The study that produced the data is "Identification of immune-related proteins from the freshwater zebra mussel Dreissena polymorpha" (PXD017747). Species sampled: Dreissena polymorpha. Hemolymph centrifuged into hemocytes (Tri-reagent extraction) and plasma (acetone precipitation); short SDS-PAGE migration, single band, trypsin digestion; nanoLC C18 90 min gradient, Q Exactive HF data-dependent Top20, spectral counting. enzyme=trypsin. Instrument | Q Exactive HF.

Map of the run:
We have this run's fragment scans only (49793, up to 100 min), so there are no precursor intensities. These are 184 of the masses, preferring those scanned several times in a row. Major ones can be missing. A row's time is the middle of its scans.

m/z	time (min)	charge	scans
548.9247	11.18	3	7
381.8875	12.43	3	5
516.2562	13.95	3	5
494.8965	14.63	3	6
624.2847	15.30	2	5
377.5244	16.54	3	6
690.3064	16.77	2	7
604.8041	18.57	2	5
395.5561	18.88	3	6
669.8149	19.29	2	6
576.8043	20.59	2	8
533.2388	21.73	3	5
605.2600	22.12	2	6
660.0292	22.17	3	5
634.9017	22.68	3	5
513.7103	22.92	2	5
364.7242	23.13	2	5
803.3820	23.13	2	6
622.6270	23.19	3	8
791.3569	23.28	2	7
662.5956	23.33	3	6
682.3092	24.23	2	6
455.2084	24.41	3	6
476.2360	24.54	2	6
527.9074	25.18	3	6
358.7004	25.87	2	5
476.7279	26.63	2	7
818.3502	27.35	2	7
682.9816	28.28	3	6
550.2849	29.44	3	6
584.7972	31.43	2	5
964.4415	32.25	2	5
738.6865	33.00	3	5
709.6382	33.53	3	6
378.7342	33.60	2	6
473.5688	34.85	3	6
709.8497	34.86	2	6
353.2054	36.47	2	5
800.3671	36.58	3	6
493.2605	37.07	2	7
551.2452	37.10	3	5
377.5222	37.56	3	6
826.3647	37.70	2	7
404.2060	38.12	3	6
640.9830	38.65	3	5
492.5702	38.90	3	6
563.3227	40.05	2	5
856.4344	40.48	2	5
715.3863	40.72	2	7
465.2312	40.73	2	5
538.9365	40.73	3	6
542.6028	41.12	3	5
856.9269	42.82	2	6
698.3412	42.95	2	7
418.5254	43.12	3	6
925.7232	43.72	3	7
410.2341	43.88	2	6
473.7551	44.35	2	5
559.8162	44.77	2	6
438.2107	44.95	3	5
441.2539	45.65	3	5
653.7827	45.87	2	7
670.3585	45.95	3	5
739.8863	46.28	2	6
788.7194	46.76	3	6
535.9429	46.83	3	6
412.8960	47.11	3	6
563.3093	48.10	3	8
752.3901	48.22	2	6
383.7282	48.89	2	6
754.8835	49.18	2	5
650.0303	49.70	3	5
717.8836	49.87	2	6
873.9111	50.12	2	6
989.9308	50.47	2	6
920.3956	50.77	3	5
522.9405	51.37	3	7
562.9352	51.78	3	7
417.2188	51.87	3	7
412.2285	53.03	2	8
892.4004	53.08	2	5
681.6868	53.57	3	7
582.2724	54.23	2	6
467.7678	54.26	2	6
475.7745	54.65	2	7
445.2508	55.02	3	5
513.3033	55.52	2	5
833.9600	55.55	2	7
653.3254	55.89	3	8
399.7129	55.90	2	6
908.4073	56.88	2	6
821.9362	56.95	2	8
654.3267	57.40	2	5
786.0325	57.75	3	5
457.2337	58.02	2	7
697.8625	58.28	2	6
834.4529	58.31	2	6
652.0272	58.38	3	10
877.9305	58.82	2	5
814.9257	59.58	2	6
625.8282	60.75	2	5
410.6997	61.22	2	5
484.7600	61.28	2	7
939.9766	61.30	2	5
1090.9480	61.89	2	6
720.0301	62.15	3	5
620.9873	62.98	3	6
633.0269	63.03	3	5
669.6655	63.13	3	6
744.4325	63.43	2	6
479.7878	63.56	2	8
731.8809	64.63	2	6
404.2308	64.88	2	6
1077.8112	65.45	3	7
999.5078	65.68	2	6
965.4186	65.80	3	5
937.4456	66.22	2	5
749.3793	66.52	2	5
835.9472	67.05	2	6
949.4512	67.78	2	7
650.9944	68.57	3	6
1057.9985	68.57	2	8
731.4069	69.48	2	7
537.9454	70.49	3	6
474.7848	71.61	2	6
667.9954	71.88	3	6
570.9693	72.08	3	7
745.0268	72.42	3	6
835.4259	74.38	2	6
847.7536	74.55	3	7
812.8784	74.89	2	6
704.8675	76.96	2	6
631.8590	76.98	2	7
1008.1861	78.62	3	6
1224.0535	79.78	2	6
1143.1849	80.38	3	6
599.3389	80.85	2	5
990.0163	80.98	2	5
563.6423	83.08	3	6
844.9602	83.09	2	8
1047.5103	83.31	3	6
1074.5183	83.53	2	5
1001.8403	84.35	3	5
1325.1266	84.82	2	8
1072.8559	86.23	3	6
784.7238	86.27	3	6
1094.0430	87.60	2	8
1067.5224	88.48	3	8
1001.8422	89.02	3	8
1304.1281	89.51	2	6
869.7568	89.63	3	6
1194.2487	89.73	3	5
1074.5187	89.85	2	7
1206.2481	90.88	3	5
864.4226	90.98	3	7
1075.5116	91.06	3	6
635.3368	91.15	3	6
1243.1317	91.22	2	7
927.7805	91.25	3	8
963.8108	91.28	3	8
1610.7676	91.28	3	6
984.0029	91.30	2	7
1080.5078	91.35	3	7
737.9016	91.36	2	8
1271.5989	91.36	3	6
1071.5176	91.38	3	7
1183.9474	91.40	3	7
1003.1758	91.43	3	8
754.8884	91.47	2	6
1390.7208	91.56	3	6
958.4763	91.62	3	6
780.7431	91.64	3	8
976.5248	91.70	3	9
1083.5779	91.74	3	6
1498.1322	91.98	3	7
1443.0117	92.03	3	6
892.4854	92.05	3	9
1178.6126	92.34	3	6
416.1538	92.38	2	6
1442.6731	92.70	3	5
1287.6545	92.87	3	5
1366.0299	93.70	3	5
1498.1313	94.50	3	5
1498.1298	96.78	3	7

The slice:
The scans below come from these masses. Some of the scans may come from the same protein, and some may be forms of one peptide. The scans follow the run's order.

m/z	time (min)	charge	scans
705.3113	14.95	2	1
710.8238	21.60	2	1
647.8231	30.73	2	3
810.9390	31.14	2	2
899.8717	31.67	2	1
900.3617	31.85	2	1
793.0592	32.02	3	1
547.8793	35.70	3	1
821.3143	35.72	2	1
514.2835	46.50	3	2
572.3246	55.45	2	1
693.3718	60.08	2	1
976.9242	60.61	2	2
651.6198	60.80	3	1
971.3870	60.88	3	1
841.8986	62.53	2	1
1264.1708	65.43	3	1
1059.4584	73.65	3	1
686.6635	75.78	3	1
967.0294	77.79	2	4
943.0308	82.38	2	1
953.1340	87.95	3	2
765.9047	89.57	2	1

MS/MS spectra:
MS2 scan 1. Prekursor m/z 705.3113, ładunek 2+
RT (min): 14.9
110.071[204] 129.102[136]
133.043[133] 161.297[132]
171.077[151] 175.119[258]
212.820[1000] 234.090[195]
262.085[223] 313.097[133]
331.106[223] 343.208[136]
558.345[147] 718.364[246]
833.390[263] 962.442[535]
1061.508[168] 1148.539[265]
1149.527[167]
Candidates: {"C[+57.0215]TSVEDC[+57.0215]KSPAR": "very high, 99%"}
Fragment matches: 175.119 [y1]; 343.208 [y3]; 558.345 [y5]; 718.364 [y6]; 833.390 [y7]; 962.442 [y8]; 1061.508 [y9]; 1148.539 [y10]; 262.085 [b2]; 331.106 [b3-H2O]; 133.043 [a1]; 234.090 [a2]

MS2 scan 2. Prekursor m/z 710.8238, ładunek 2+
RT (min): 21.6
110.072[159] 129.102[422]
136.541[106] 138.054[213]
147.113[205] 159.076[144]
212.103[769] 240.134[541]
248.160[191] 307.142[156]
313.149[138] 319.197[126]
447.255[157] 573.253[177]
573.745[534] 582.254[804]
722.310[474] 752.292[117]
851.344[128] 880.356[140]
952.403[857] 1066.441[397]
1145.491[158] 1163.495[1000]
Candidates: {"GTVPNTEC[+57.0215]DQATK": "very high, 99%"}
Fragment matches: 147.113 [y1]; 248.160 [y2]; 319.197 [y3]; 447.255 [y4]; 722.310 [y6]; 851.344 [y7]; 952.403 [y8]; 1066.441 [y9]; 1163.495 [y10]; 582.254 [y10^2]; 159.076 [b2]; 129.102 [y1-H2O]; 1145.491 [y10-H2O]; 573.253 [y10-H2O^2]; 573.745 [y10-NH3^2]; 240.134 [b3-H2O]; 212.103 [internal-PN]; 313.149 [internal-PNT]

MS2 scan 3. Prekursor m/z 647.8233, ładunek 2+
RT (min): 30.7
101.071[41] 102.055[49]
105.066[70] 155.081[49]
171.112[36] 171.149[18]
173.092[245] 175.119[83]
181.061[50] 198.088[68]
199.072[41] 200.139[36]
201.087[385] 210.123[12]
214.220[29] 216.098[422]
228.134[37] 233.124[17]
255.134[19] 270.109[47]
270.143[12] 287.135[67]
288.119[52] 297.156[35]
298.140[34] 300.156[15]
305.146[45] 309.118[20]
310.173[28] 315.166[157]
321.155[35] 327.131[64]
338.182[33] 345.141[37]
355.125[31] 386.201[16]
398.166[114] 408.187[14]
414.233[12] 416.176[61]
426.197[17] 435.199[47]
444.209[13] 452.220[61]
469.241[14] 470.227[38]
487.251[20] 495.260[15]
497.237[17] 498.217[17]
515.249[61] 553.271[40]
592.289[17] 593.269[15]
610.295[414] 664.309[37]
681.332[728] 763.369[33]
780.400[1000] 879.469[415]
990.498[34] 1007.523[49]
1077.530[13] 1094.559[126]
Candidates: {"AESQVVAGTNYR": "very high, 99%"}
Fragment matches: 175.119 [y1]; 338.182 [y2]; 452.220 [y3]; 553.271 [y4]; 610.295 [y5]; 681.332 [y6]; 780.400 [y7]; 879.469 [y8]; 1007.523 [y9]; 1094.559 [y10]; 201.087 [b2]; 288.119 [b3]; 416.176 [b4]; 515.249 [b5]; 321.155 [y2-NH3]; 435.199 [y3-NH3]; 592.289 [y5-H2O]; 593.269 [y5-NH3]; 664.309 [y6-NH3]; 763.369 [y7-NH3]; 990.498 [y9-NH3]; 495.260 [y9-H2O^2]; 1077.530 [y10-NH3]; 270.109 [b3-H2O]; 398.166 [b4-H2O]; 497.237 [b5-H2O]; 498.217 [b5-NH3]; 173.092 [a2]; 487.251 [a5]; 171.112 [internal-VA]; 198.088 [internal-SQ-H2O]; 200.139 [internal-QV-CO]; 216.098 [internal-SQ]; 228.134 [internal-QV]; 297.156 [internal-SQV-H2O]; 315.166 [internal-SQV]; 327.131 [internal-ESQ-H2O]; 345.141 [internal-ESQ]; 414.233 [internal-SQVV]; 444.209 [internal-ESQV]; 101.071 [imm. Q]; 102.055 [imm. E]

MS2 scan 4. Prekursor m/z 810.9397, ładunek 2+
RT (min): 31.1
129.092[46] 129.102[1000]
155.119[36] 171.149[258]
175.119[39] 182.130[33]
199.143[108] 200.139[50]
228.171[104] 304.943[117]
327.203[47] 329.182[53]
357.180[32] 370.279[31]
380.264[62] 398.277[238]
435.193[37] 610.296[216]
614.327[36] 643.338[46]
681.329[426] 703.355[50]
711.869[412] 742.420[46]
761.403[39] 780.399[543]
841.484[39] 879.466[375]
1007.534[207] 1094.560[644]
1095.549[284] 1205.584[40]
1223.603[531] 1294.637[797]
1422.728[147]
Compared with scan 3, this peptide measures about 326.23 Da heavier. The peaks in common include that scan's y1, y5, y6, y7, y8, y9 and y10. Shifted by that mass: scan 3's b4 to 742.420 (b7 here), b5 to 841.484 (b8 here).
Candidates: {"VVKAESQVVAGTNYR": "very high, 99%"}
Fragment matches: 175.119 [y1]; 610.296 [y5]; 681.329 [y6]; 780.399 [y7]; 879.466 [y8]; 1007.534 [y9]; 1094.560 [y10]; 1223.603 [y11]; 1294.637 [y12]; 1422.728 [y13]; 711.869 [y13^2]; 761.403 [y14^2]; 199.143 [b2]; 398.277 [b4]; 742.420 [b7]; 841.484 [b8]; 435.193 [y3-NH3]; 1205.584 [y11-H2O]; 703.355 [y13-NH3^2]; 380.264 [b4-H2O]; 171.149 [a2]; 370.279 [a4]; 200.139 [internal-KA]; 228.171 [internal-VK]; 327.203 [internal-QVV]; 329.182 [internal-KAE]

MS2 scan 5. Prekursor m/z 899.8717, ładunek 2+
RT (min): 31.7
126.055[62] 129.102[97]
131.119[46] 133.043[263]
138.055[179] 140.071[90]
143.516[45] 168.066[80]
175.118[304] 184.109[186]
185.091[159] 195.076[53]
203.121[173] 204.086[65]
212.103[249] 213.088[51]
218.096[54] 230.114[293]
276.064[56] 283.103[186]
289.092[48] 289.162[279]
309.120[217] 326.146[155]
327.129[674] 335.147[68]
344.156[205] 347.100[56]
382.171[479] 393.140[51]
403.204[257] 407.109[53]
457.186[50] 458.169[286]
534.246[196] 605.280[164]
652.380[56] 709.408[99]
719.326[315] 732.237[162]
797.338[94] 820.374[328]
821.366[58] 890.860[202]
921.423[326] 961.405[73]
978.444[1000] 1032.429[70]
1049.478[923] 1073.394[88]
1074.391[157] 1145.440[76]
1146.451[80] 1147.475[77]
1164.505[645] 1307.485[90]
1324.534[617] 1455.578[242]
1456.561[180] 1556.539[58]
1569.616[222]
Candidates: {"QTNMC[+57.0215]DAGTTNAMNGGR": "very high, 99%"}
Fragment matches: 175.118 [y1]; 289.162 [y3]; 403.204 [y4]; 534.246 [y5]; 605.280 [y6]; 719.326 [y7]; 820.374 [y8]; 921.423 [y9]; 978.444 [y10]; 1049.478 [y11]; 1164.505 [y12]; 1324.534 [y13]; 1455.578 [y14]; 1569.616 [y15]; 230.114 [b2]; 344.156 [b3]; 1147.475 [y12-NH3]; 212.103 [b2-H2O]; 213.088 [b2-NH3]; 326.146 [b3-H2O]; 327.129 [b3-NH3]; 457.186 [b4-H2O]; 458.169 [b4-NH3]; 732.237 [b6-H2O]; 890.860 [parent-H2O^2]; 276.064 [internal-C[+57.0215]D]; 347.100 [internal-C[+57.0215]DA]; 133.043 [imm. C(cam)]

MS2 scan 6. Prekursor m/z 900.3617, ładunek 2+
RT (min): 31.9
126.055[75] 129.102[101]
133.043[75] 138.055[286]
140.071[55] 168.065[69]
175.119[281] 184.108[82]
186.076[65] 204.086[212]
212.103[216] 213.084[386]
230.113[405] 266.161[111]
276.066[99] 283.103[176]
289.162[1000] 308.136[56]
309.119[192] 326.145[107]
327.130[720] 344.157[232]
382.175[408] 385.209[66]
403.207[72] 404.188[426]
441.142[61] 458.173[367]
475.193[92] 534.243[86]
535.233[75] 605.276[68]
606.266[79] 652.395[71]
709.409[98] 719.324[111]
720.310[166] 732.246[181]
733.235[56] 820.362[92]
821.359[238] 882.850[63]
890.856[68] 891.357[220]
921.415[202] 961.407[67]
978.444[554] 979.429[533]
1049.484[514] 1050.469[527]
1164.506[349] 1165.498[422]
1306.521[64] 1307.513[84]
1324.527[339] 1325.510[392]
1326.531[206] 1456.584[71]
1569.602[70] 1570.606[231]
Against scan 5, the neutral mass is about 0.98 Da heavier. Recurring here: scan 5's b2, b3, y1 and y3. Moved by the same mass: scan 5's y4 to 404.188, y5 to 535.233, y6 to 606.266, y7 to 720.310, y8 to 821.359.
Candidates: {"QTNMC[+57.0215]DAGTTNAMN[+0.9840]GGR": "very high, 98%"}
Fragment matches: 175.119 [y1]; 289.162 [y3]; 404.188 [y4]; 535.233 [y5]; 606.266 [y6]; 720.310 [y7]; 821.359 [y8]; 979.429 [y10]; 1050.469 [y11]; 1165.498 [y12]; 1325.510 [y13]; 1570.606 [y15]; 230.113 [b2]; 344.157 [b3]; 475.193 [b4]; 961.407 [y10-H2O]; 1307.513 [y13-H2O]; 212.103 [b2-H2O]; 213.084 [b2-NH3]; 326.145 [b3-H2O]; 327.130 [b3-NH3]; 458.173 [b4-NH3]; 732.246 [b6-H2O]; 733.235 [b6-NH3]; 891.357 [parent-H2O^2]; 276.066 [internal-C[+57.0215]D]; 133.043 [imm. C(cam)]

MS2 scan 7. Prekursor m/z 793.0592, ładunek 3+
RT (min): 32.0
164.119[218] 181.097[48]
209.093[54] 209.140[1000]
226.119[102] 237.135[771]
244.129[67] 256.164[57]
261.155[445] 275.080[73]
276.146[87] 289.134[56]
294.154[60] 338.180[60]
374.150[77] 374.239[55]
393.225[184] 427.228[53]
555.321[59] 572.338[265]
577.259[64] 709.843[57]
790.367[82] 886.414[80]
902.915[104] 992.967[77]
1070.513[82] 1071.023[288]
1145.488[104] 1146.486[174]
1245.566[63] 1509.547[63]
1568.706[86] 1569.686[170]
Candidates: {"HVGVVGQC[+57.0215]ERPAQC[+57.0215]PEPTINK with an M+1 precursor": "high, 90%"}
Fragment matches: 261.155 [y2]; 374.239 [y3]; 572.338 [y5]; 1070.513 [y19^2]; 237.135 [b2]; 294.154 [b3]; 393.225 [b4]; 709.843 [b13^2]; 902.915 [b16^2]; 244.129 [y2-NH3]; 555.321 [y5-NH3]; 276.146 [b3-H2O]; 992.967 [b18-H2O^2]; 209.140 [a2]; 256.164 [internal-VGV]; 1071.023 [y19^2 M+1]

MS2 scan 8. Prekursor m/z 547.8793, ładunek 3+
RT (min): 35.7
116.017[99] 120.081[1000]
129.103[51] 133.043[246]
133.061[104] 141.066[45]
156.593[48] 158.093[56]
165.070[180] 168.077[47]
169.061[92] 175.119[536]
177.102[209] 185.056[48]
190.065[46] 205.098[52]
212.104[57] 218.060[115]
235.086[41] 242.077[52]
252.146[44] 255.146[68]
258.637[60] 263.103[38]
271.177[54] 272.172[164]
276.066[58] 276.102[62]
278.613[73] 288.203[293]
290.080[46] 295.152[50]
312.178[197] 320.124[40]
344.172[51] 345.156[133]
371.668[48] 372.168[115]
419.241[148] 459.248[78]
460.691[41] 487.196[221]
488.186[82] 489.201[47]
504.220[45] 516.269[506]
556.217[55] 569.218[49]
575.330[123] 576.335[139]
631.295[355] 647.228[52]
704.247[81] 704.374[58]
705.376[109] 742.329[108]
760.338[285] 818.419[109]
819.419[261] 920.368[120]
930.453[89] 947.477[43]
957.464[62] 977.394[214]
Candidates: {"QGGFDC[+57.0215]GC[+57.0215]EDGFHR": "very high, 99%"}
Fragment matches: 175.119 [y1]; 312.178 [y2]; 156.593 [y2^2]; 459.248 [y3]; 516.269 [y4]; 258.637 [y4^2]; 631.295 [y5]; 760.338 [y6]; 920.368 [y7]; 460.691 [y7^2]; 977.394 [y8]; 489.201 [y8^2]; 569.218 [y9^2]; 295.152 [y2-NH3]; 742.329 [y6-H2O]; 371.668 [y6-H2O^2]; 168.077 [b2-H2O]; 169.061 [b2-NH3]; 372.168 [b4-H2O]; 487.196 [b5-H2O]; 488.186 [b5-NH3]; 647.228 [b6-H2O]; 704.247 [b7-H2O]; 158.093 [a2]; 177.102 [internal-GF-CO]; 190.065 [internal-C[+57.0215]G-CO]; 205.098 [internal-GF]; 218.060 [internal-C[+57.0215]G]; 263.103 [internal-FD]; 276.066 [internal-DC[+57.0215]]; 290.080 [internal-C[+57.0215]E]; 320.124 [internal-GFD]; 120.081 [imm. F]; 133.043 [imm. C(cam)]
Likely interfering peptide: M[+15.9949]QNEGVFPR [z=2] - 272.172 [y2]; 276.102 [b2]; 419.241 [y3]; 575.330 [y5]; 704.374 [y6]; 818.419 [y7]

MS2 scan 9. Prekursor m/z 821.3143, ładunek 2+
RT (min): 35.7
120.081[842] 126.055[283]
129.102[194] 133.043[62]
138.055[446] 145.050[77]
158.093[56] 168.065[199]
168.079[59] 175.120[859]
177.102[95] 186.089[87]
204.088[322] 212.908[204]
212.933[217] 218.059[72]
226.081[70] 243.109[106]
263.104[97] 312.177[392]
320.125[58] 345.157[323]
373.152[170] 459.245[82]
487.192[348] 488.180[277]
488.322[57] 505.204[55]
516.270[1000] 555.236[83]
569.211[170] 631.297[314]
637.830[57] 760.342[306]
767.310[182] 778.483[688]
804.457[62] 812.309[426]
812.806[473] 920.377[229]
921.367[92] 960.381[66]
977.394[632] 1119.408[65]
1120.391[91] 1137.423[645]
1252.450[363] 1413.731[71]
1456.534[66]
Same neutral mass as scan 8, at another charge and at about the same time. The peaks in common include scan 8's y2, y3, y4, y5, y6, y7, y8 and y9^2.
Candidates: {"QGGFDC[+57.0215]GC[+57.0215]EDGFHR": "very high, 99%"}
Fragment matches: 175.120 [y1]; 312.177 [y2]; 459.245 [y3]; 516.270 [y4]; 631.297 [y5]; 760.342 [y6]; 920.377 [y7]; 977.394 [y8]; 1137.423 [y9]; 569.211 [y9^2]; 1252.450 [y10]; 1456.534 [y12]; 186.089 [b2]; 243.109 [b3]; 505.204 [b5]; 960.381 [y8-NH3]; 1119.408 [y9-H2O]; 1120.391 [y9-NH3]; 168.079 [b2-H2O]; 226.081 [b3-NH3]; 373.152 [b4-NH3]; 487.192 [b5-H2O]; 488.180 [b5-NH3]; 158.093 [a2]; 812.309 [parent-H2O^2]; 812.806 [parent-NH3^2]; 218.059 [internal-C[+57.0215]G]; 263.104 [internal-FD]; 320.125 [internal-GFD]; 120.081 [imm. F]; 133.043 [imm. C(cam)]

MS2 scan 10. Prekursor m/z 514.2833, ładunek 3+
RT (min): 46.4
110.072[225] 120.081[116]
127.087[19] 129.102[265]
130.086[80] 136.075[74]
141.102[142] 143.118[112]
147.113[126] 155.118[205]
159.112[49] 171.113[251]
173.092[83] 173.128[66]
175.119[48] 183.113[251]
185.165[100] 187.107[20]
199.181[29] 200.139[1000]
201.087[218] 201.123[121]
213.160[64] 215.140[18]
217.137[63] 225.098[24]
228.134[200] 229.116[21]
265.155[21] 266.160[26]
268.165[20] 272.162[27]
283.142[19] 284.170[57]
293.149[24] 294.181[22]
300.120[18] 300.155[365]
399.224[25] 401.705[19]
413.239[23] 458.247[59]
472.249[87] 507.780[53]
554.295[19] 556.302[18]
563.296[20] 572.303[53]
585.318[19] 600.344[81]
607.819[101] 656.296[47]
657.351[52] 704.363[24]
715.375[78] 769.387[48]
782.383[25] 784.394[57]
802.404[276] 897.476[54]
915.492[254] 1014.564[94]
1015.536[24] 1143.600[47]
Candidates: {"NIVAEVLSDKTSHK": "very high, 99%"}
Fragment matches: 147.113 [y1]; 284.170 [y2]; 472.249 [y4]; 600.344 [y5]; 715.375 [y6]; 802.404 [y7]; 401.705 [y7^2]; 915.492 [y8]; 458.247 [y8^2]; 1014.564 [y9]; 507.780 [y9^2]; 1143.600 [y10]; 572.303 [y10^2]; 607.819 [y11^2]; 657.351 [y12^2]; 228.134 [b2]; 129.102 [y1-H2O]; 130.086 [y1-NH3]; 266.160 [y2-H2O]; 784.394 [y7-H2O]; 897.476 [y8-H2O]; 563.296 [y10-H2O^2]; 200.139 [a2]; 143.118 [internal-VA-CO]; 171.113 [internal-VA]; 173.092 [internal-AE-CO]; 173.128 [internal-LS-CO]; 183.113 [internal-LS-H2O]; 185.165 [internal-IV-CO]; 201.087 [internal-AE]; 201.123 [internal-LS]; 213.160 [internal-IV]; 225.098 [internal-SH]; 229.116 [internal-EV]; 300.155 [internal-VAE]; 399.224 [internal-VAEV]; 413.239 [internal-IVAE]; 110.072 [imm. H]

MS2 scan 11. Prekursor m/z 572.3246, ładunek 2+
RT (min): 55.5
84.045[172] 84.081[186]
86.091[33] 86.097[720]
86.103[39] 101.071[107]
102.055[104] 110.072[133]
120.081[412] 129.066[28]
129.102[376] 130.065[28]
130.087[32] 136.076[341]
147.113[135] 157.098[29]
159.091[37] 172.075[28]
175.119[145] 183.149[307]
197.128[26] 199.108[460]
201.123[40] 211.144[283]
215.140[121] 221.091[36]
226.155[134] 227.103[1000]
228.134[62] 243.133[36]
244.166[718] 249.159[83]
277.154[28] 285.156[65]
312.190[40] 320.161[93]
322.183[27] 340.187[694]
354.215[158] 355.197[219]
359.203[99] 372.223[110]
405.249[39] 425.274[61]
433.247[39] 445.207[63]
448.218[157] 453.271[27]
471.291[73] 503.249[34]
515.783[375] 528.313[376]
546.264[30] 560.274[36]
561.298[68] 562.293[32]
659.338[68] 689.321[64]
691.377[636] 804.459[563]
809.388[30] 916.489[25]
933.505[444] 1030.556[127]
Candidates: {"LPEIYGVQPK": "very high, 99%"}
Fragment matches: 147.113 [y1]; 244.166 [y2]; 372.223 [y3]; 471.291 [y4]; 528.313 [y5]; 691.377 [y6]; 804.459 [y7]; 933.505 [y8]; 1030.556 [y9]; 515.783 [y9^2]; 211.144 [b2]; 340.187 [b3]; 453.271 [b4]; 129.102 [y1-H2O]; 130.087 [y1-NH3]; 226.155 [y2-H2O]; 354.215 [y3-H2O]; 355.197 [y3-NH3]; 183.149 [a2]; 312.190 [a3]; 425.274 [a4]; 157.098 [internal-GV]; 199.108 [internal-PE-CO]; 215.140 [internal-EI-CO]; 221.091 [internal-YG]; 227.103 [internal-PE]; 228.134 [internal-VQ]; 243.133 [internal-EI]; 249.159 [internal-IY-CO]; 277.154 [internal-IY]; 285.156 [internal-GVQ]; 320.161 [internal-YGV]; 433.247 [internal-IYGV]; 448.218 [internal-YGVQ]; 503.249 [internal-PEIY]; 560.274 [internal-PEIYG]; 659.338 [internal-PEIYGV]; 84.045 [imm. E-H2O]; 84.081 [imm. K-NH3]; 86.097 [imm. L/I]; 101.071 [imm. Q]; 102.055 [imm. E]; 136.076 [imm. Y]

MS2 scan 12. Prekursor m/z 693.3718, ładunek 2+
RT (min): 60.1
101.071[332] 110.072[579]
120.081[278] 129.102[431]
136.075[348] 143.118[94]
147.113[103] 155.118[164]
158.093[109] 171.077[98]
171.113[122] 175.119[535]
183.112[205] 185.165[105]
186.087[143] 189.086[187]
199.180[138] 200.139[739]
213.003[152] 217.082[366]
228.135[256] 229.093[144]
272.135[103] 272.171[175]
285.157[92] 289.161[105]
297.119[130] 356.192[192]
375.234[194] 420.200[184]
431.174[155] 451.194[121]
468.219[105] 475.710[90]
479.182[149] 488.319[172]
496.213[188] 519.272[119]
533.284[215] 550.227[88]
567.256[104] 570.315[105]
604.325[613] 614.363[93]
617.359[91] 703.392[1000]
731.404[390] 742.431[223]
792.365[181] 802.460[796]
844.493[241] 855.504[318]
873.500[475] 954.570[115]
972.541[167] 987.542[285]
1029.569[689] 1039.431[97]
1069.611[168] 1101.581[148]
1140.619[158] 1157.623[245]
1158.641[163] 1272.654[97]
Candidates: {"IGNNNAVVALMNR": "very high, 99%"}
Fragment matches: 175.119 [y1]; 289.161 [y2]; 420.200 [y3]; 533.284 [y4]; 604.325 [y5]; 703.392 [y6]; 802.460 [y7]; 873.500 [y8]; 987.542 [y9]; 1101.581 [y10]; 1272.654 [y12]; 171.113 [b2]; 285.157 [b3]; 158.093 [y1-NH3]; 272.135 [y2-NH3]; 496.213 [b5-NH3]; 567.256 [b6-NH3]; 143.118 [a2]

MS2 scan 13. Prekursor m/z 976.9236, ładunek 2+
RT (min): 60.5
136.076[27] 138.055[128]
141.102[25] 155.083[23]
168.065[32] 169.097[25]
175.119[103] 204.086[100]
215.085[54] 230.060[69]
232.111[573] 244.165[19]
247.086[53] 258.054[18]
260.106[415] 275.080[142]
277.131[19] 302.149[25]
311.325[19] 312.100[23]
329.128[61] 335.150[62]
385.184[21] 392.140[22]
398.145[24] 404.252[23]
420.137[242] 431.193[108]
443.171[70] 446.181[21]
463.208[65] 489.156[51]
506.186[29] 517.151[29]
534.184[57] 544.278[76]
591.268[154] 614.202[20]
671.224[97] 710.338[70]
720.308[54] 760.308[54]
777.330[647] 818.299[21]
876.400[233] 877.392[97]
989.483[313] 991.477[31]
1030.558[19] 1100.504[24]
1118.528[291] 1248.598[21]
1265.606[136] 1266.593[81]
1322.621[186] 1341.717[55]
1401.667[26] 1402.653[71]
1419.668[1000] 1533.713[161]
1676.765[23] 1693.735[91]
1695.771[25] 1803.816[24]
Candidates: {"C[+57.0215]VC[+57.0215]NPGFELVGEQQC[+57.0215]R": "very high, 99%"}
Fragment matches: 175.119 [y1]; 335.150 [y2]; 463.208 [y3]; 591.268 [y4]; 720.308 [y5]; 777.330 [y6]; 876.400 [y7]; 989.483 [y8]; 1118.528 [y9]; 1265.606 [y10]; 1322.621 [y11]; 1419.668 [y12]; 710.338 [y12^2]; 1533.713 [y13]; 1693.735 [y14]; 260.106 [b2]; 420.137 [b3]; 534.184 [b4]; 446.181 [y3-NH3]; 760.308 [y6-NH3]; 1401.667 [y12-H2O]; 1402.653 [y12-NH3]; 517.151 [b4-NH3]; 614.202 [b5-NH3]; 671.224 [b6-NH3]; 818.299 [b7-NH3]; 232.111 [a2]; 392.140 [a3]; 506.186 [a4]; 155.083 [internal-PG]; 247.086 [internal-C[+57.0215]N-CO]; 275.080 [internal-C[+57.0215]N]; 302.149 [internal-PGF]; 431.193 [internal-PGFE]; 544.278 [internal-PGFEL]

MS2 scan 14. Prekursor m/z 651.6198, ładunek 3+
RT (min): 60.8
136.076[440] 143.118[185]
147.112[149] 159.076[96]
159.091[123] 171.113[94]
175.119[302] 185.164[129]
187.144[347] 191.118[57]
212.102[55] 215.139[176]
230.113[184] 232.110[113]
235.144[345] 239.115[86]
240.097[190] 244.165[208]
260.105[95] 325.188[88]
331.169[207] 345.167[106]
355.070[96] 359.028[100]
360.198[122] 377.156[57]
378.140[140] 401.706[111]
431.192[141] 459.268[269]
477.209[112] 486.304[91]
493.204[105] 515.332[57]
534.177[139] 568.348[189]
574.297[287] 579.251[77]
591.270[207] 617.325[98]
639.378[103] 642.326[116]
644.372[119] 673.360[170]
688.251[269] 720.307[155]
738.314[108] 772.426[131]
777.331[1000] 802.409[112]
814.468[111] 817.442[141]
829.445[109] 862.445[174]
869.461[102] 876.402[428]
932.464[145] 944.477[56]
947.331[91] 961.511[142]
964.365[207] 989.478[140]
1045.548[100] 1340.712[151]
Same neutral mass as scan 13, at another charge and at about the same time. The peaks in common include that scan's b2, b4, y1, y4, y5, y6, y7 and y8.
Candidates: {"C[+57.0215]VC[+57.0215]NPGFELVGEQQC[+57.0215]R": "very high, 99%"}
Fragment matches: 175.119 [y1]; 232.110 [y3^2]; 591.270 [y4]; 720.307 [y5]; 777.331 [y6]; 876.402 [y7]; 989.478 [y8]; 260.105 [b2]; 534.177 [b4]; 688.251 [b6]; 964.365 [b8]; 947.331 [b8-NH3]; 431.192 [internal-PGFE]

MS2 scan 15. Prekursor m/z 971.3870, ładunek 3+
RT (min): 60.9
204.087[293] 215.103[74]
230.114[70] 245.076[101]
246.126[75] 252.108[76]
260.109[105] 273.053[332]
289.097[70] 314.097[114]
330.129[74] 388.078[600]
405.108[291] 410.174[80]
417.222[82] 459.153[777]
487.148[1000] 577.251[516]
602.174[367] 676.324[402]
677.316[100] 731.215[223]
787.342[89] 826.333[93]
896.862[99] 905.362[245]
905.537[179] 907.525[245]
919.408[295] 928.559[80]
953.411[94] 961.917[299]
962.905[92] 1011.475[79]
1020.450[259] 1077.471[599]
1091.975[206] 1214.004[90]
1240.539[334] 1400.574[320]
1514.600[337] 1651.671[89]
Candidates: {"C[+39.9949]EDVDEC[+57.0215]VIGTHNC[+57.0215]YGTNEVC[+57.0215]QNR": "moderate, 75%"}
Fragment matches: 417.222 [y3]; 577.251 [y4]; 676.324 [y5]; 919.408 [y7]; 1020.450 [y8]; 1077.471 [y9]; 1240.539 [y10]; 1400.574 [y11]; 1514.600 [y12]; 1651.671 [y13]; 826.333 [y13^2]; 905.362 [y15^2]; 961.917 [y16^2]; 273.053 [b2]; 388.078 [b3]; 487.148 [b4]; 602.174 [b5]; 731.215 [b6]; 787.342 [y6-H2O]; 896.862 [y15-NH3^2]; 953.411 [y16-NH3^2]; 459.153 [a4]; 215.103 [internal-DV]; 245.076 [internal-ED]; 252.108 [internal-HN]; 289.097 [internal-C[+57.0215]Q]; 330.129 [internal-DVD]; 405.108 [internal-DEC[+57.0215]]; 410.174 [internal-GTHN]

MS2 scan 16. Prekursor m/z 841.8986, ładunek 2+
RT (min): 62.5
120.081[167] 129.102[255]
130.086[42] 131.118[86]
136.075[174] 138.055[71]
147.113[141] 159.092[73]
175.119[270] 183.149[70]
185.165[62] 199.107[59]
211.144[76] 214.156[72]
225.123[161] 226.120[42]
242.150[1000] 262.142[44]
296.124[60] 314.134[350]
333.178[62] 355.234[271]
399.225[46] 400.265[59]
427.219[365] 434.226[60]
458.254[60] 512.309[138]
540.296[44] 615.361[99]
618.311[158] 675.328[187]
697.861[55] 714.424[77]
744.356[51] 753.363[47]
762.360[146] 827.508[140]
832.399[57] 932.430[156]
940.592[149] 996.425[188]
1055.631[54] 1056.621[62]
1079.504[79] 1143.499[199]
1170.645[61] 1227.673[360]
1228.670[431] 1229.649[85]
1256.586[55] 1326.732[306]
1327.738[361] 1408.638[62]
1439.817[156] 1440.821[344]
Candidates: {"IPTDLFSM[+15.9949]SGPSTADK": "very high, 99%"}
Fragment matches: 147.113 [y1]; 262.142 [y2]; 333.178 [y3]; 434.226 [y4]; 618.311 [y6]; 675.328 [y7]; 762.360 [y8]; 996.425 [y10]; 1143.499 [y11]; 1256.586 [y12]; 211.144 [b2]; 427.219 [b4]; 540.296 [b5]; 129.102 [y1-H2O]; 130.086 [y1-NH3]; 744.356 [y8-H2O]; 932.430 [y10-CH4SO]; 1079.504 [y11-CH4SO]; 183.149 [a2]; 399.225 [a4]; 512.309 [a5]; 296.124 [internal-PTD-H2O]; 314.134 [internal-PTD]; 120.081 [imm. F]
Likely interfering peptide: IQIVGDDLLVTNPKR [z=2] - 175.119 [y1]; 242.150 [b2]; 355.234 [b3]; 400.265 [y3]; 615.361 [y5]; 714.424 [y6]; 827.508 [y7]; 940.592 [y8]; 1170.645 [y10]; 1227.673 [y11]; 1326.732 [y12]; 1439.817 [y13]

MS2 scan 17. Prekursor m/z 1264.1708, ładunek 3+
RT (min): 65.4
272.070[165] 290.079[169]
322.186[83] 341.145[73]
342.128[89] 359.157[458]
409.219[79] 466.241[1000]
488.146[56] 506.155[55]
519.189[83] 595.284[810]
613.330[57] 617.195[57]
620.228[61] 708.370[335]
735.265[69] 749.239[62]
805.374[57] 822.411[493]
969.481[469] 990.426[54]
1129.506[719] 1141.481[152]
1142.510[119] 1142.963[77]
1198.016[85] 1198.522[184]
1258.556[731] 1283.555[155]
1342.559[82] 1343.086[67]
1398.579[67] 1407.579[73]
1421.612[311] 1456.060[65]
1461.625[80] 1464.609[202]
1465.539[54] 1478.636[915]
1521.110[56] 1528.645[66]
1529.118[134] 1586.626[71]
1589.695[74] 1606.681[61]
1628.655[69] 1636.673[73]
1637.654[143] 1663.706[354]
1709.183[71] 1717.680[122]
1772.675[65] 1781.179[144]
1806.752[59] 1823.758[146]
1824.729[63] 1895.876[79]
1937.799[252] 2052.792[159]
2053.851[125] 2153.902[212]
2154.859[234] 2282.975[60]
Candidates: {"TQEC[+57.0215]TDENEC[+57.0215]ELKTDNC[+57.0215]GQGYEC[+57.0215]FNIEGSFR": "very high, 99%"}
Fragment matches: 322.186 [y2]; 409.219 [y3]; 466.241 [y4]; 595.284 [y5]; 708.370 [y6]; 822.411 [y7]; 969.481 [y8]; 1129.506 [y9]; 1258.556 [y10]; 1421.612 [y11]; 1478.636 [y12]; 1606.681 [y13]; 1663.706 [y14]; 1823.758 [y15]; 1937.799 [y16]; 2052.792 [y17]; 2153.902 [y18]; 1141.481 [y19^2]; 1198.016 [y20^2]; 1342.559 [y22^2]; 1528.645 [y25^2]; 1636.673 [y27^2]; 1781.179 [y29^2]; 359.157 [b3]; 519.189 [b4]; 620.228 [b5]; 735.265 [b6]; 1637.654 [b13]; 805.374 [y7-NH3]; 1461.625 [y12-NH3]; 1589.695 [y13-NH3]; 1806.752 [y15-NH3]; 1398.579 [y23-NH3^2]; 1772.675 [y29-NH3^2]; 341.145 [b3-H2O]; 342.128 [b3-NH3]; 272.070 [internal-EC[+57.0215]-H2O]; 290.079 [internal-EC[+57.0215]]; 506.155 [internal-EC[+57.0215]TD]; 1198.522 [y20^2 M+1]

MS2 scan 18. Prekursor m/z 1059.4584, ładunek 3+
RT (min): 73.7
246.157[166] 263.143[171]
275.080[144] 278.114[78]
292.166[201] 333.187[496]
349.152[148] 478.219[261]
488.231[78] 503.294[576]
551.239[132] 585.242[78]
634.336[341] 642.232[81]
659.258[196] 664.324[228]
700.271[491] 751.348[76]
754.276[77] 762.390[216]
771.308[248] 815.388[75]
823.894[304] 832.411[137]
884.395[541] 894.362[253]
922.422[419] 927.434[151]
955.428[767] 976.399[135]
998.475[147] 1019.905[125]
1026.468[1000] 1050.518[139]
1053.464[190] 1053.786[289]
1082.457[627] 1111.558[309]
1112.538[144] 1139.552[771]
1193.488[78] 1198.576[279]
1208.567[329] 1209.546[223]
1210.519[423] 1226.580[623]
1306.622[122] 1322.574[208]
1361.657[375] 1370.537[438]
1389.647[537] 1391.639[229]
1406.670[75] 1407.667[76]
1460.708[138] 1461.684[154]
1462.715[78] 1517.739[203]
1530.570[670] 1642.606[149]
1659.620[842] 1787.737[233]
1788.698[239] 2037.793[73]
Candidates: {"C[+39.9949]AVRDDALAALSYKEC[+57.0215]C[+57.0215]QC[+57.0215]C[+57.0215]QMGLSAR": "moderate, 70%"}
Fragment matches: 246.157 [y2]; 333.187 [y3]; 503.294 [y5]; 634.336 [y6]; 762.390 [y7]; 922.422 [y8]; 1082.457 [y9]; 1210.519 [y10]; 1370.537 [y11]; 1530.570 [y12]; 1659.620 [y13]; 1787.737 [y14]; 894.362 [y14^2]; 2037.793 [y16]; 585.242 [b5]; 700.271 [b6]; 771.308 [b7]; 884.395 [b8]; 955.428 [b9]; 478.219 [b9^2]; 1026.468 [b10]; 1139.552 [b11]; 1226.580 [b12]; 1389.647 [b13]; 1517.739 [b14]; 823.894 [b15^2]; 1193.488 [y10-NH3]; 1642.606 [y13-NH3]; 754.276 [b7-NH3]; 1208.567 [b12-H2O]; 1209.546 [b12-NH3]; 815.388 [b15-NH3^2]; 927.434 [a9]; 998.475 [a10]; 1111.558 [a11]; 1361.657 [a13]; 1053.464 [parent-H2O^3]; 1053.786 [parent-NH3^3]; 292.166 [internal-YK]

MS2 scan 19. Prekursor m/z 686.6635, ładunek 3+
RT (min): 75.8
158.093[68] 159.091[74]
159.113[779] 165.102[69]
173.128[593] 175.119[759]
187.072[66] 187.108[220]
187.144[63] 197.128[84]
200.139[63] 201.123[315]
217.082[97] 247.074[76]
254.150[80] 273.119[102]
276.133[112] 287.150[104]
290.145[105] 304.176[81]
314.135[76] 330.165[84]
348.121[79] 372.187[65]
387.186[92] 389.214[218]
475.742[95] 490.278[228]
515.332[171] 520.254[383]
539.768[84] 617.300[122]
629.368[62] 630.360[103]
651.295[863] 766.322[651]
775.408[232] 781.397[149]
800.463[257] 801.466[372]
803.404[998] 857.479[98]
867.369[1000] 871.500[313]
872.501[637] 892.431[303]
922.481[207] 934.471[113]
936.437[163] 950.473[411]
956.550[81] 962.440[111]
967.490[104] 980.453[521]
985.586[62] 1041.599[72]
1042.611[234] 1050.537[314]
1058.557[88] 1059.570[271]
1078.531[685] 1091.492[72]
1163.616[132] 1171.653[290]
Candidates: {"SVFRPSEFQLTDMMVDR": "very high, 99%"}
Fragment matches: 175.119 [y1]; 290.145 [y2]; 389.214 [y3]; 520.254 [y4]; 651.295 [y5]; 766.322 [y6]; 867.369 [y7]; 980.453 [y8]; 936.437 [y15^2]; 187.108 [b2]; 490.278 [b4]; 803.404 [b7]; 950.473 [b8]; 475.742 [b8^2]; 1078.531 [b9]; 539.768 [b9^2]; 158.093 [y1-NH3]; 273.119 [y2-NH3]; 372.187 [y3-NH3]; 962.440 [y8-H2O]; 1091.492 [y9-NH3]; 159.113 [a2]; 775.408 [a7]; 922.481 [a8]; 1050.537 [a9]; 217.082 [internal-SE]; 247.074 [internal-DM]; 276.133 [internal-FQ]; 304.176 [internal-FR]; 314.135 [internal-PSE]; 348.121 [internal-TDM]
Likely interfering peptide: TVEGIAGLDINIR [z=2] - 201.123 [b2]; 330.165 [b3]; 387.186 [b4]; 515.332 [y4]; 630.360 [y5]; 800.463 [y7]; 871.500 [y8]; 1041.599 [y10]

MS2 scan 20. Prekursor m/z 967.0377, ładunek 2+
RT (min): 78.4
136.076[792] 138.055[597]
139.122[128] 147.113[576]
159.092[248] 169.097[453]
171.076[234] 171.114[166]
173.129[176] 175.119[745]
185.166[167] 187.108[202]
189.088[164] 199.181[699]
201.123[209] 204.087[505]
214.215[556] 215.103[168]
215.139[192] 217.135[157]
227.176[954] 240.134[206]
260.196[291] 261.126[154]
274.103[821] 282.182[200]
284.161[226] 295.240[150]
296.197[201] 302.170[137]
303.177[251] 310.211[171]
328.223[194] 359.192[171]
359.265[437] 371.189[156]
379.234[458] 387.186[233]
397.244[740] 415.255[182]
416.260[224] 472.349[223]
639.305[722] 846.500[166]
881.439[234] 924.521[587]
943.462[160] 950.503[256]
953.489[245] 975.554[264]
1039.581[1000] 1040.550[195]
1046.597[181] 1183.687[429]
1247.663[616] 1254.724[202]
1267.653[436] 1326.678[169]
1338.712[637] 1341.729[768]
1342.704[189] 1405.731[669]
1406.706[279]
Candidates: {"LLTSLSASNAENM[+15.9949]LLVLK": "very high, 99%"}
Fragment matches: 147.113 [y1]; 260.196 [y2]; 359.265 [y3]; 472.349 [y4]; 975.554 [y8]; 1046.597 [y9]; 1247.663 [y11]; 1405.731 [y13]; 227.176 [b2]; 328.223 [b3]; 415.255 [b4]; 1341.729 [y13-CH4SO]; 310.211 [b3-H2O]; 397.244 [b4-H2O]; 199.181 [a2]; 284.161 [internal-LTS-H2O]; 302.170 [internal-LTS]; 359.192 [internal-SLSA]

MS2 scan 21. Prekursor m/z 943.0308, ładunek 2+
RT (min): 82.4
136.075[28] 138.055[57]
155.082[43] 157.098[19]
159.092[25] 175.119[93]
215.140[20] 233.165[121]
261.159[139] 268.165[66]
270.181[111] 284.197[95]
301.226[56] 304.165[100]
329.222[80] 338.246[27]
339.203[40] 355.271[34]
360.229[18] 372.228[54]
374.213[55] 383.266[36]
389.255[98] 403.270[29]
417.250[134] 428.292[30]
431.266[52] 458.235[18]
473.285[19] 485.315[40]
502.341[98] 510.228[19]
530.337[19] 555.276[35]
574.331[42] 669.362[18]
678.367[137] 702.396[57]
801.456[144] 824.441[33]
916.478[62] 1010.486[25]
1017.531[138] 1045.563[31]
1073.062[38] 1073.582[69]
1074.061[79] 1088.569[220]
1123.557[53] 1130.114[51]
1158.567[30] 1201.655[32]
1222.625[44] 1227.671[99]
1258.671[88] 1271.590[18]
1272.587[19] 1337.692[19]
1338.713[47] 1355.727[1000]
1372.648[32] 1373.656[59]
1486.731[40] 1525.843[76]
Candidates: {"LFVGLPGLATDVQTVAQR": "very high, 99%"}
Fragment matches: 175.119 [y1]; 374.213 [y3]; 473.285 [y4]; 574.331 [y5]; 702.396 [y6]; 801.456 [y7]; 916.478 [y8]; 1017.531 [y9]; 1088.569 [y10]; 1201.655 [y11]; 1258.671 [y12]; 1355.727 [y13]; 678.367 [y13^2]; 1525.843 [y15]; 261.159 [b2]; 360.229 [b3]; 417.250 [b4]; 530.337 [b5]; 1338.713 [y13-NH3]; 669.362 [y13-H2O^2]; 233.165 [a2]; 389.255 [a4]; 502.341 [a5]; 155.082 [internal-PG]; 157.098 [internal-VG]; 268.165 [internal-GLP]; 270.181 [internal-VGL]; 304.165 [internal-FVG]; 339.203 [internal-PGLA]; 555.276 [internal-PGLATD]

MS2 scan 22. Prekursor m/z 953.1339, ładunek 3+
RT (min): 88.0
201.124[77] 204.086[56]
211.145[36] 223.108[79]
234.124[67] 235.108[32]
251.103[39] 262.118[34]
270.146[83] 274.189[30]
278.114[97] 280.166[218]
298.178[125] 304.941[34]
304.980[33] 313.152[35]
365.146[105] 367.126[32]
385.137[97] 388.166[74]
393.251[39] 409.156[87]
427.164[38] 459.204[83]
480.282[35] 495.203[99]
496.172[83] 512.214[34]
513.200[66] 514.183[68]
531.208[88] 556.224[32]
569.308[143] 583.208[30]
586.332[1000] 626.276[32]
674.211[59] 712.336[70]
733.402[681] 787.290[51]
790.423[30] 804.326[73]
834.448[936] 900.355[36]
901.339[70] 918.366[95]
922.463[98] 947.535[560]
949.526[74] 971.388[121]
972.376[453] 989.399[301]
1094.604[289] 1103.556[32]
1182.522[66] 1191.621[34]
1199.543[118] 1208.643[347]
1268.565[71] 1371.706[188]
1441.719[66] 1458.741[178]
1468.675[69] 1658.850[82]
Candidates: {"QGDTEC[+57.0215]LNAPISLSYNFLTFPTNVR": "very high, 99%"}
Fragment matches: 274.189 [y2]; 586.332 [y5]; 733.402 [y6]; 834.448 [y7]; 947.535 [y8]; 1094.604 [y9]; 1208.643 [y10]; 1371.706 [y11]; 1458.741 [y12]; 1658.850 [y14]; 531.208 [b5]; 804.326 [b7]; 918.366 [b8]; 989.399 [b9]; 1199.543 [b11]; 569.308 [y5-NH3]; 1191.621 [y10-NH3]; 1441.719 [y12-NH3]; 385.137 [b4-NH3]; 513.200 [b5-H2O]; 514.183 [b5-NH3]; 674.211 [b6-NH3]; 787.290 [b7-NH3]; 900.355 [b8-H2O]; 901.339 [b8-NH3]; 971.388 [b9-H2O]; 972.376 [b9-NH3]; 1182.522 [b11-NH3]; 1268.565 [b12-H2O]; 1468.675 [b14-H2O]; 201.124 [internal-IS]; 211.145 [internal-PI]; 223.108 [internal-SY-CO]; 234.124 [internal-NF-CO]; 251.103 [internal-SY]; 262.118 [internal-NF]; 278.114 [internal-YN]; 280.166 [internal-PIS-H2O]; 298.178 [internal-PIS]; 313.152 [internal-PTN]; 365.146 [internal-SYN]; 388.166 [internal-C[+57.0215]LN]; 459.204 [internal-C[+57.0215]LNA]; 512.214 [internal-SYNF]

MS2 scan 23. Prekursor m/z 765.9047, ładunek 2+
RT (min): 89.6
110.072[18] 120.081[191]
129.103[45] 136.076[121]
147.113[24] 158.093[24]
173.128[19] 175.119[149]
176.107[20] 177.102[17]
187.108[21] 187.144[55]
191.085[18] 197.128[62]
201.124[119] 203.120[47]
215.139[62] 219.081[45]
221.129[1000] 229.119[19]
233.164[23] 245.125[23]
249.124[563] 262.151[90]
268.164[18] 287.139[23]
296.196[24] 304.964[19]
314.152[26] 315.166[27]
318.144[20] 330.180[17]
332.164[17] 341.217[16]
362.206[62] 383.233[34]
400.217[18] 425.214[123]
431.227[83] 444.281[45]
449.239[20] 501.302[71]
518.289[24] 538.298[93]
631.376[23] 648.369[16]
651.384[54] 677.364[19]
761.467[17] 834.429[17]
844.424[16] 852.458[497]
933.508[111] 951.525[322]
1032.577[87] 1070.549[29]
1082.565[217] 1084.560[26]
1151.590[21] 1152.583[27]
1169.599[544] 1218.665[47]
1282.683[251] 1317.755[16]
Candidates: {"TFLSMVSNLLYSR": "very high, 99%"}
Fragment matches: 175.119 [y1]; 262.151 [y2]; 425.214 [y3]; 538.298 [y4]; 651.384 [y5]; 852.458 [y7]; 951.525 [y8]; 1082.565 [y9]; 1169.599 [y10]; 1282.683 [y11]; 249.124 [b2]; 362.206 [b3]; 449.239 [b4]; 158.093 [y1-NH3]; 245.125 [y2-NH3]; 933.508 [y8-H2O]; 1151.590 [y10-H2O]; 431.227 [b4-H2O]; 221.129 [a2]; 173.128 [internal-LS-CO]; 187.108 [internal-VS]; 191.085 [internal-SM-CO]; 201.124 [internal-LS]; 219.081 [internal-SM]; 314.152 [internal-LSM-H2O]; 315.166 [internal-SNL]; 332.164 [internal-LSM]; 341.217 [internal-NLL]; 120.081 [imm. F]; 136.076 [imm. Y]; 1152.583 [y10-H2O M+1]
Likely interfering peptide: ITVSVVGDLFGPSLK [z=2] - 147.113 [y1]; 215.139 [b2]; 444.281 [y4]; 501.302 [y5]; 648.369 [y6]; 1032.577 [y10]

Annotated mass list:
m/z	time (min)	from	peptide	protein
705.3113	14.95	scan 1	C[+57.0215]TSVEDC[+57.0215]KSPAR	Sema domain-containing protein (A0A9D4S779)
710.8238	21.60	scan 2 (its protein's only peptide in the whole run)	GTVPNTEC[+57.0215]DQATK	Uncharacterized protein (A0A9D4H0P7) (rests on one peptide)
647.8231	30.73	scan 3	AESQVVAGTNYR	Cystatin (A0A9D4CTD3)
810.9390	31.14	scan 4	VVKAESQVVAGTNYR	Cystatin (A0A9D4CTD3)
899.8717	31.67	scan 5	QTNMC[+57.0215]DAGTTNAMNGGR	EGF-like domain-containing protein (A0A9D4MSG1)
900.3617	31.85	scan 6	QTNMC[+57.0215]DAGTTNAMN[+0.9840]GGR	EGF-like domain-containing protein (A0A9D4MSG1)
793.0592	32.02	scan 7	HVGVVGQC[+57.0215]ERPAQC[+57.0215]PEPTINK with an M+1 precursor	Sema domain-containing protein (A0A9D4S779)
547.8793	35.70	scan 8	QGGFDC[+57.0215]GC[+57.0215]EDGFHR	EGF-like domain-containing protein (A0A9D4MSG1)
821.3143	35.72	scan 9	QGGFDC[+57.0215]GC[+57.0215]EDGFHR	EGF-like domain-containing protein (A0A9D4MSG1)
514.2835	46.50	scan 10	NIVAEVLSDKTSHK	Caspase-8 (A0A9D4DGD4)
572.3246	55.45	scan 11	LPEIYGVQPK	Sema domain-containing protein (A0A9D4S779)
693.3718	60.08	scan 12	IGNNNAVVALMNR	EGF-like domain-containing protein (A0A9D4MSG1)
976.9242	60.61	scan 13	C[+57.0215]VC[+57.0215]NPGFELVGEQQC[+57.0215]R	EGF-like domain-containing protein (A0A9D4MSG1)
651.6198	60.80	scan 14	C[+57.0215]VC[+57.0215]NPGFELVGEQQC[+57.0215]R	EGF-like domain-containing protein (A0A9D4MSG1)
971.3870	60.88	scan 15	C[+39.9949]EDVDEC[+57.0215]VIGTHNC[+57.0215]YGTNEVC[+57.0215]QNR (uncertain)	EGF-like domain-containing protein (A0A9D4MSG1), if the peptide is right
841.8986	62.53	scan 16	IPTDLFSM[+15.9949]SGPSTADK	EGF-like domain-containing protein (A0A9D4MSG1)
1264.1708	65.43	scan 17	TQEC[+57.0215]TDENEC[+57.0215]ELKTDNC[+57.0215]GQGYEC[+57.0215]FNIEGSFR	EGF-like domain-containing protein (A0A9D4MSG1)
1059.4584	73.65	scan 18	C[+39.9949]AVRDDALAALSYKEC[+57.0215]C[+57.0215]QC[+57.0215]C[+57.0215]QMGLSAR (uncertain)	EGF-like domain-containing protein (A0A9D4MSG1), if the peptide is right
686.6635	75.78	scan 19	SVFRPSEFQLTDMMVDR	Caspase-8 (A0A9D4DGD4)
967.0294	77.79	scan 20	LLTSLSASNAENM[+15.9949]LLVLK	Caspase-8 (A0A9D4DGD4)
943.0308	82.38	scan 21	LFVGLPGLATDVQTVAQR	Proteasome subunit beta (A0A9D4HEI1)
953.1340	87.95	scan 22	QGDTEC[+57.0215]LNAPISLSYNFLTFPTNVR	EGF-like domain-containing protein (A0A9D4MSG1)
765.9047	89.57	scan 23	TFLSMVSNLLYSR	Proteasome subunit beta (A0A9D4HEI1)

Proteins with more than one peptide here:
- Scans 1, 7 and 11: 3 peptides of Sema domain-containing protein (DPMN_017319, A0A9D4S779). These scans cover residues 85-96, 419-439 and 532-541 of its 1489 residues.
- Scans 3 and 4: 2 peptides of Cystatin (DPMN_056876, A0A9D4CTD3). These scans cover residues 18-32 of its 61 residues.
- Scans 5, 6, 8, 9, 12, 13, 14, 16, 17 and 22: 7 peptides of EGF-like domain-containing protein (DPMN_004896, A0A9D4MSG1). These scans cover residues 74-90, 253-266, 317-347, 496-511, 657-697 and 727-739 of its 903 residues. Scans 15 and 18 may belong here too.
- Scans 10, 19 and 20: 3 peptides of Caspase-8 (DPMN_182807, A0A9D4DGD4). These scans cover residues 370-386, 700-717 and 729-742 of its 780 residues.
- Scans 21 and 23: 2 peptides of Proteasome subunit beta (DPMN_057576, A0A9D4HEI1). These scans cover residues 49-66 and 86-98 of its 205 residues.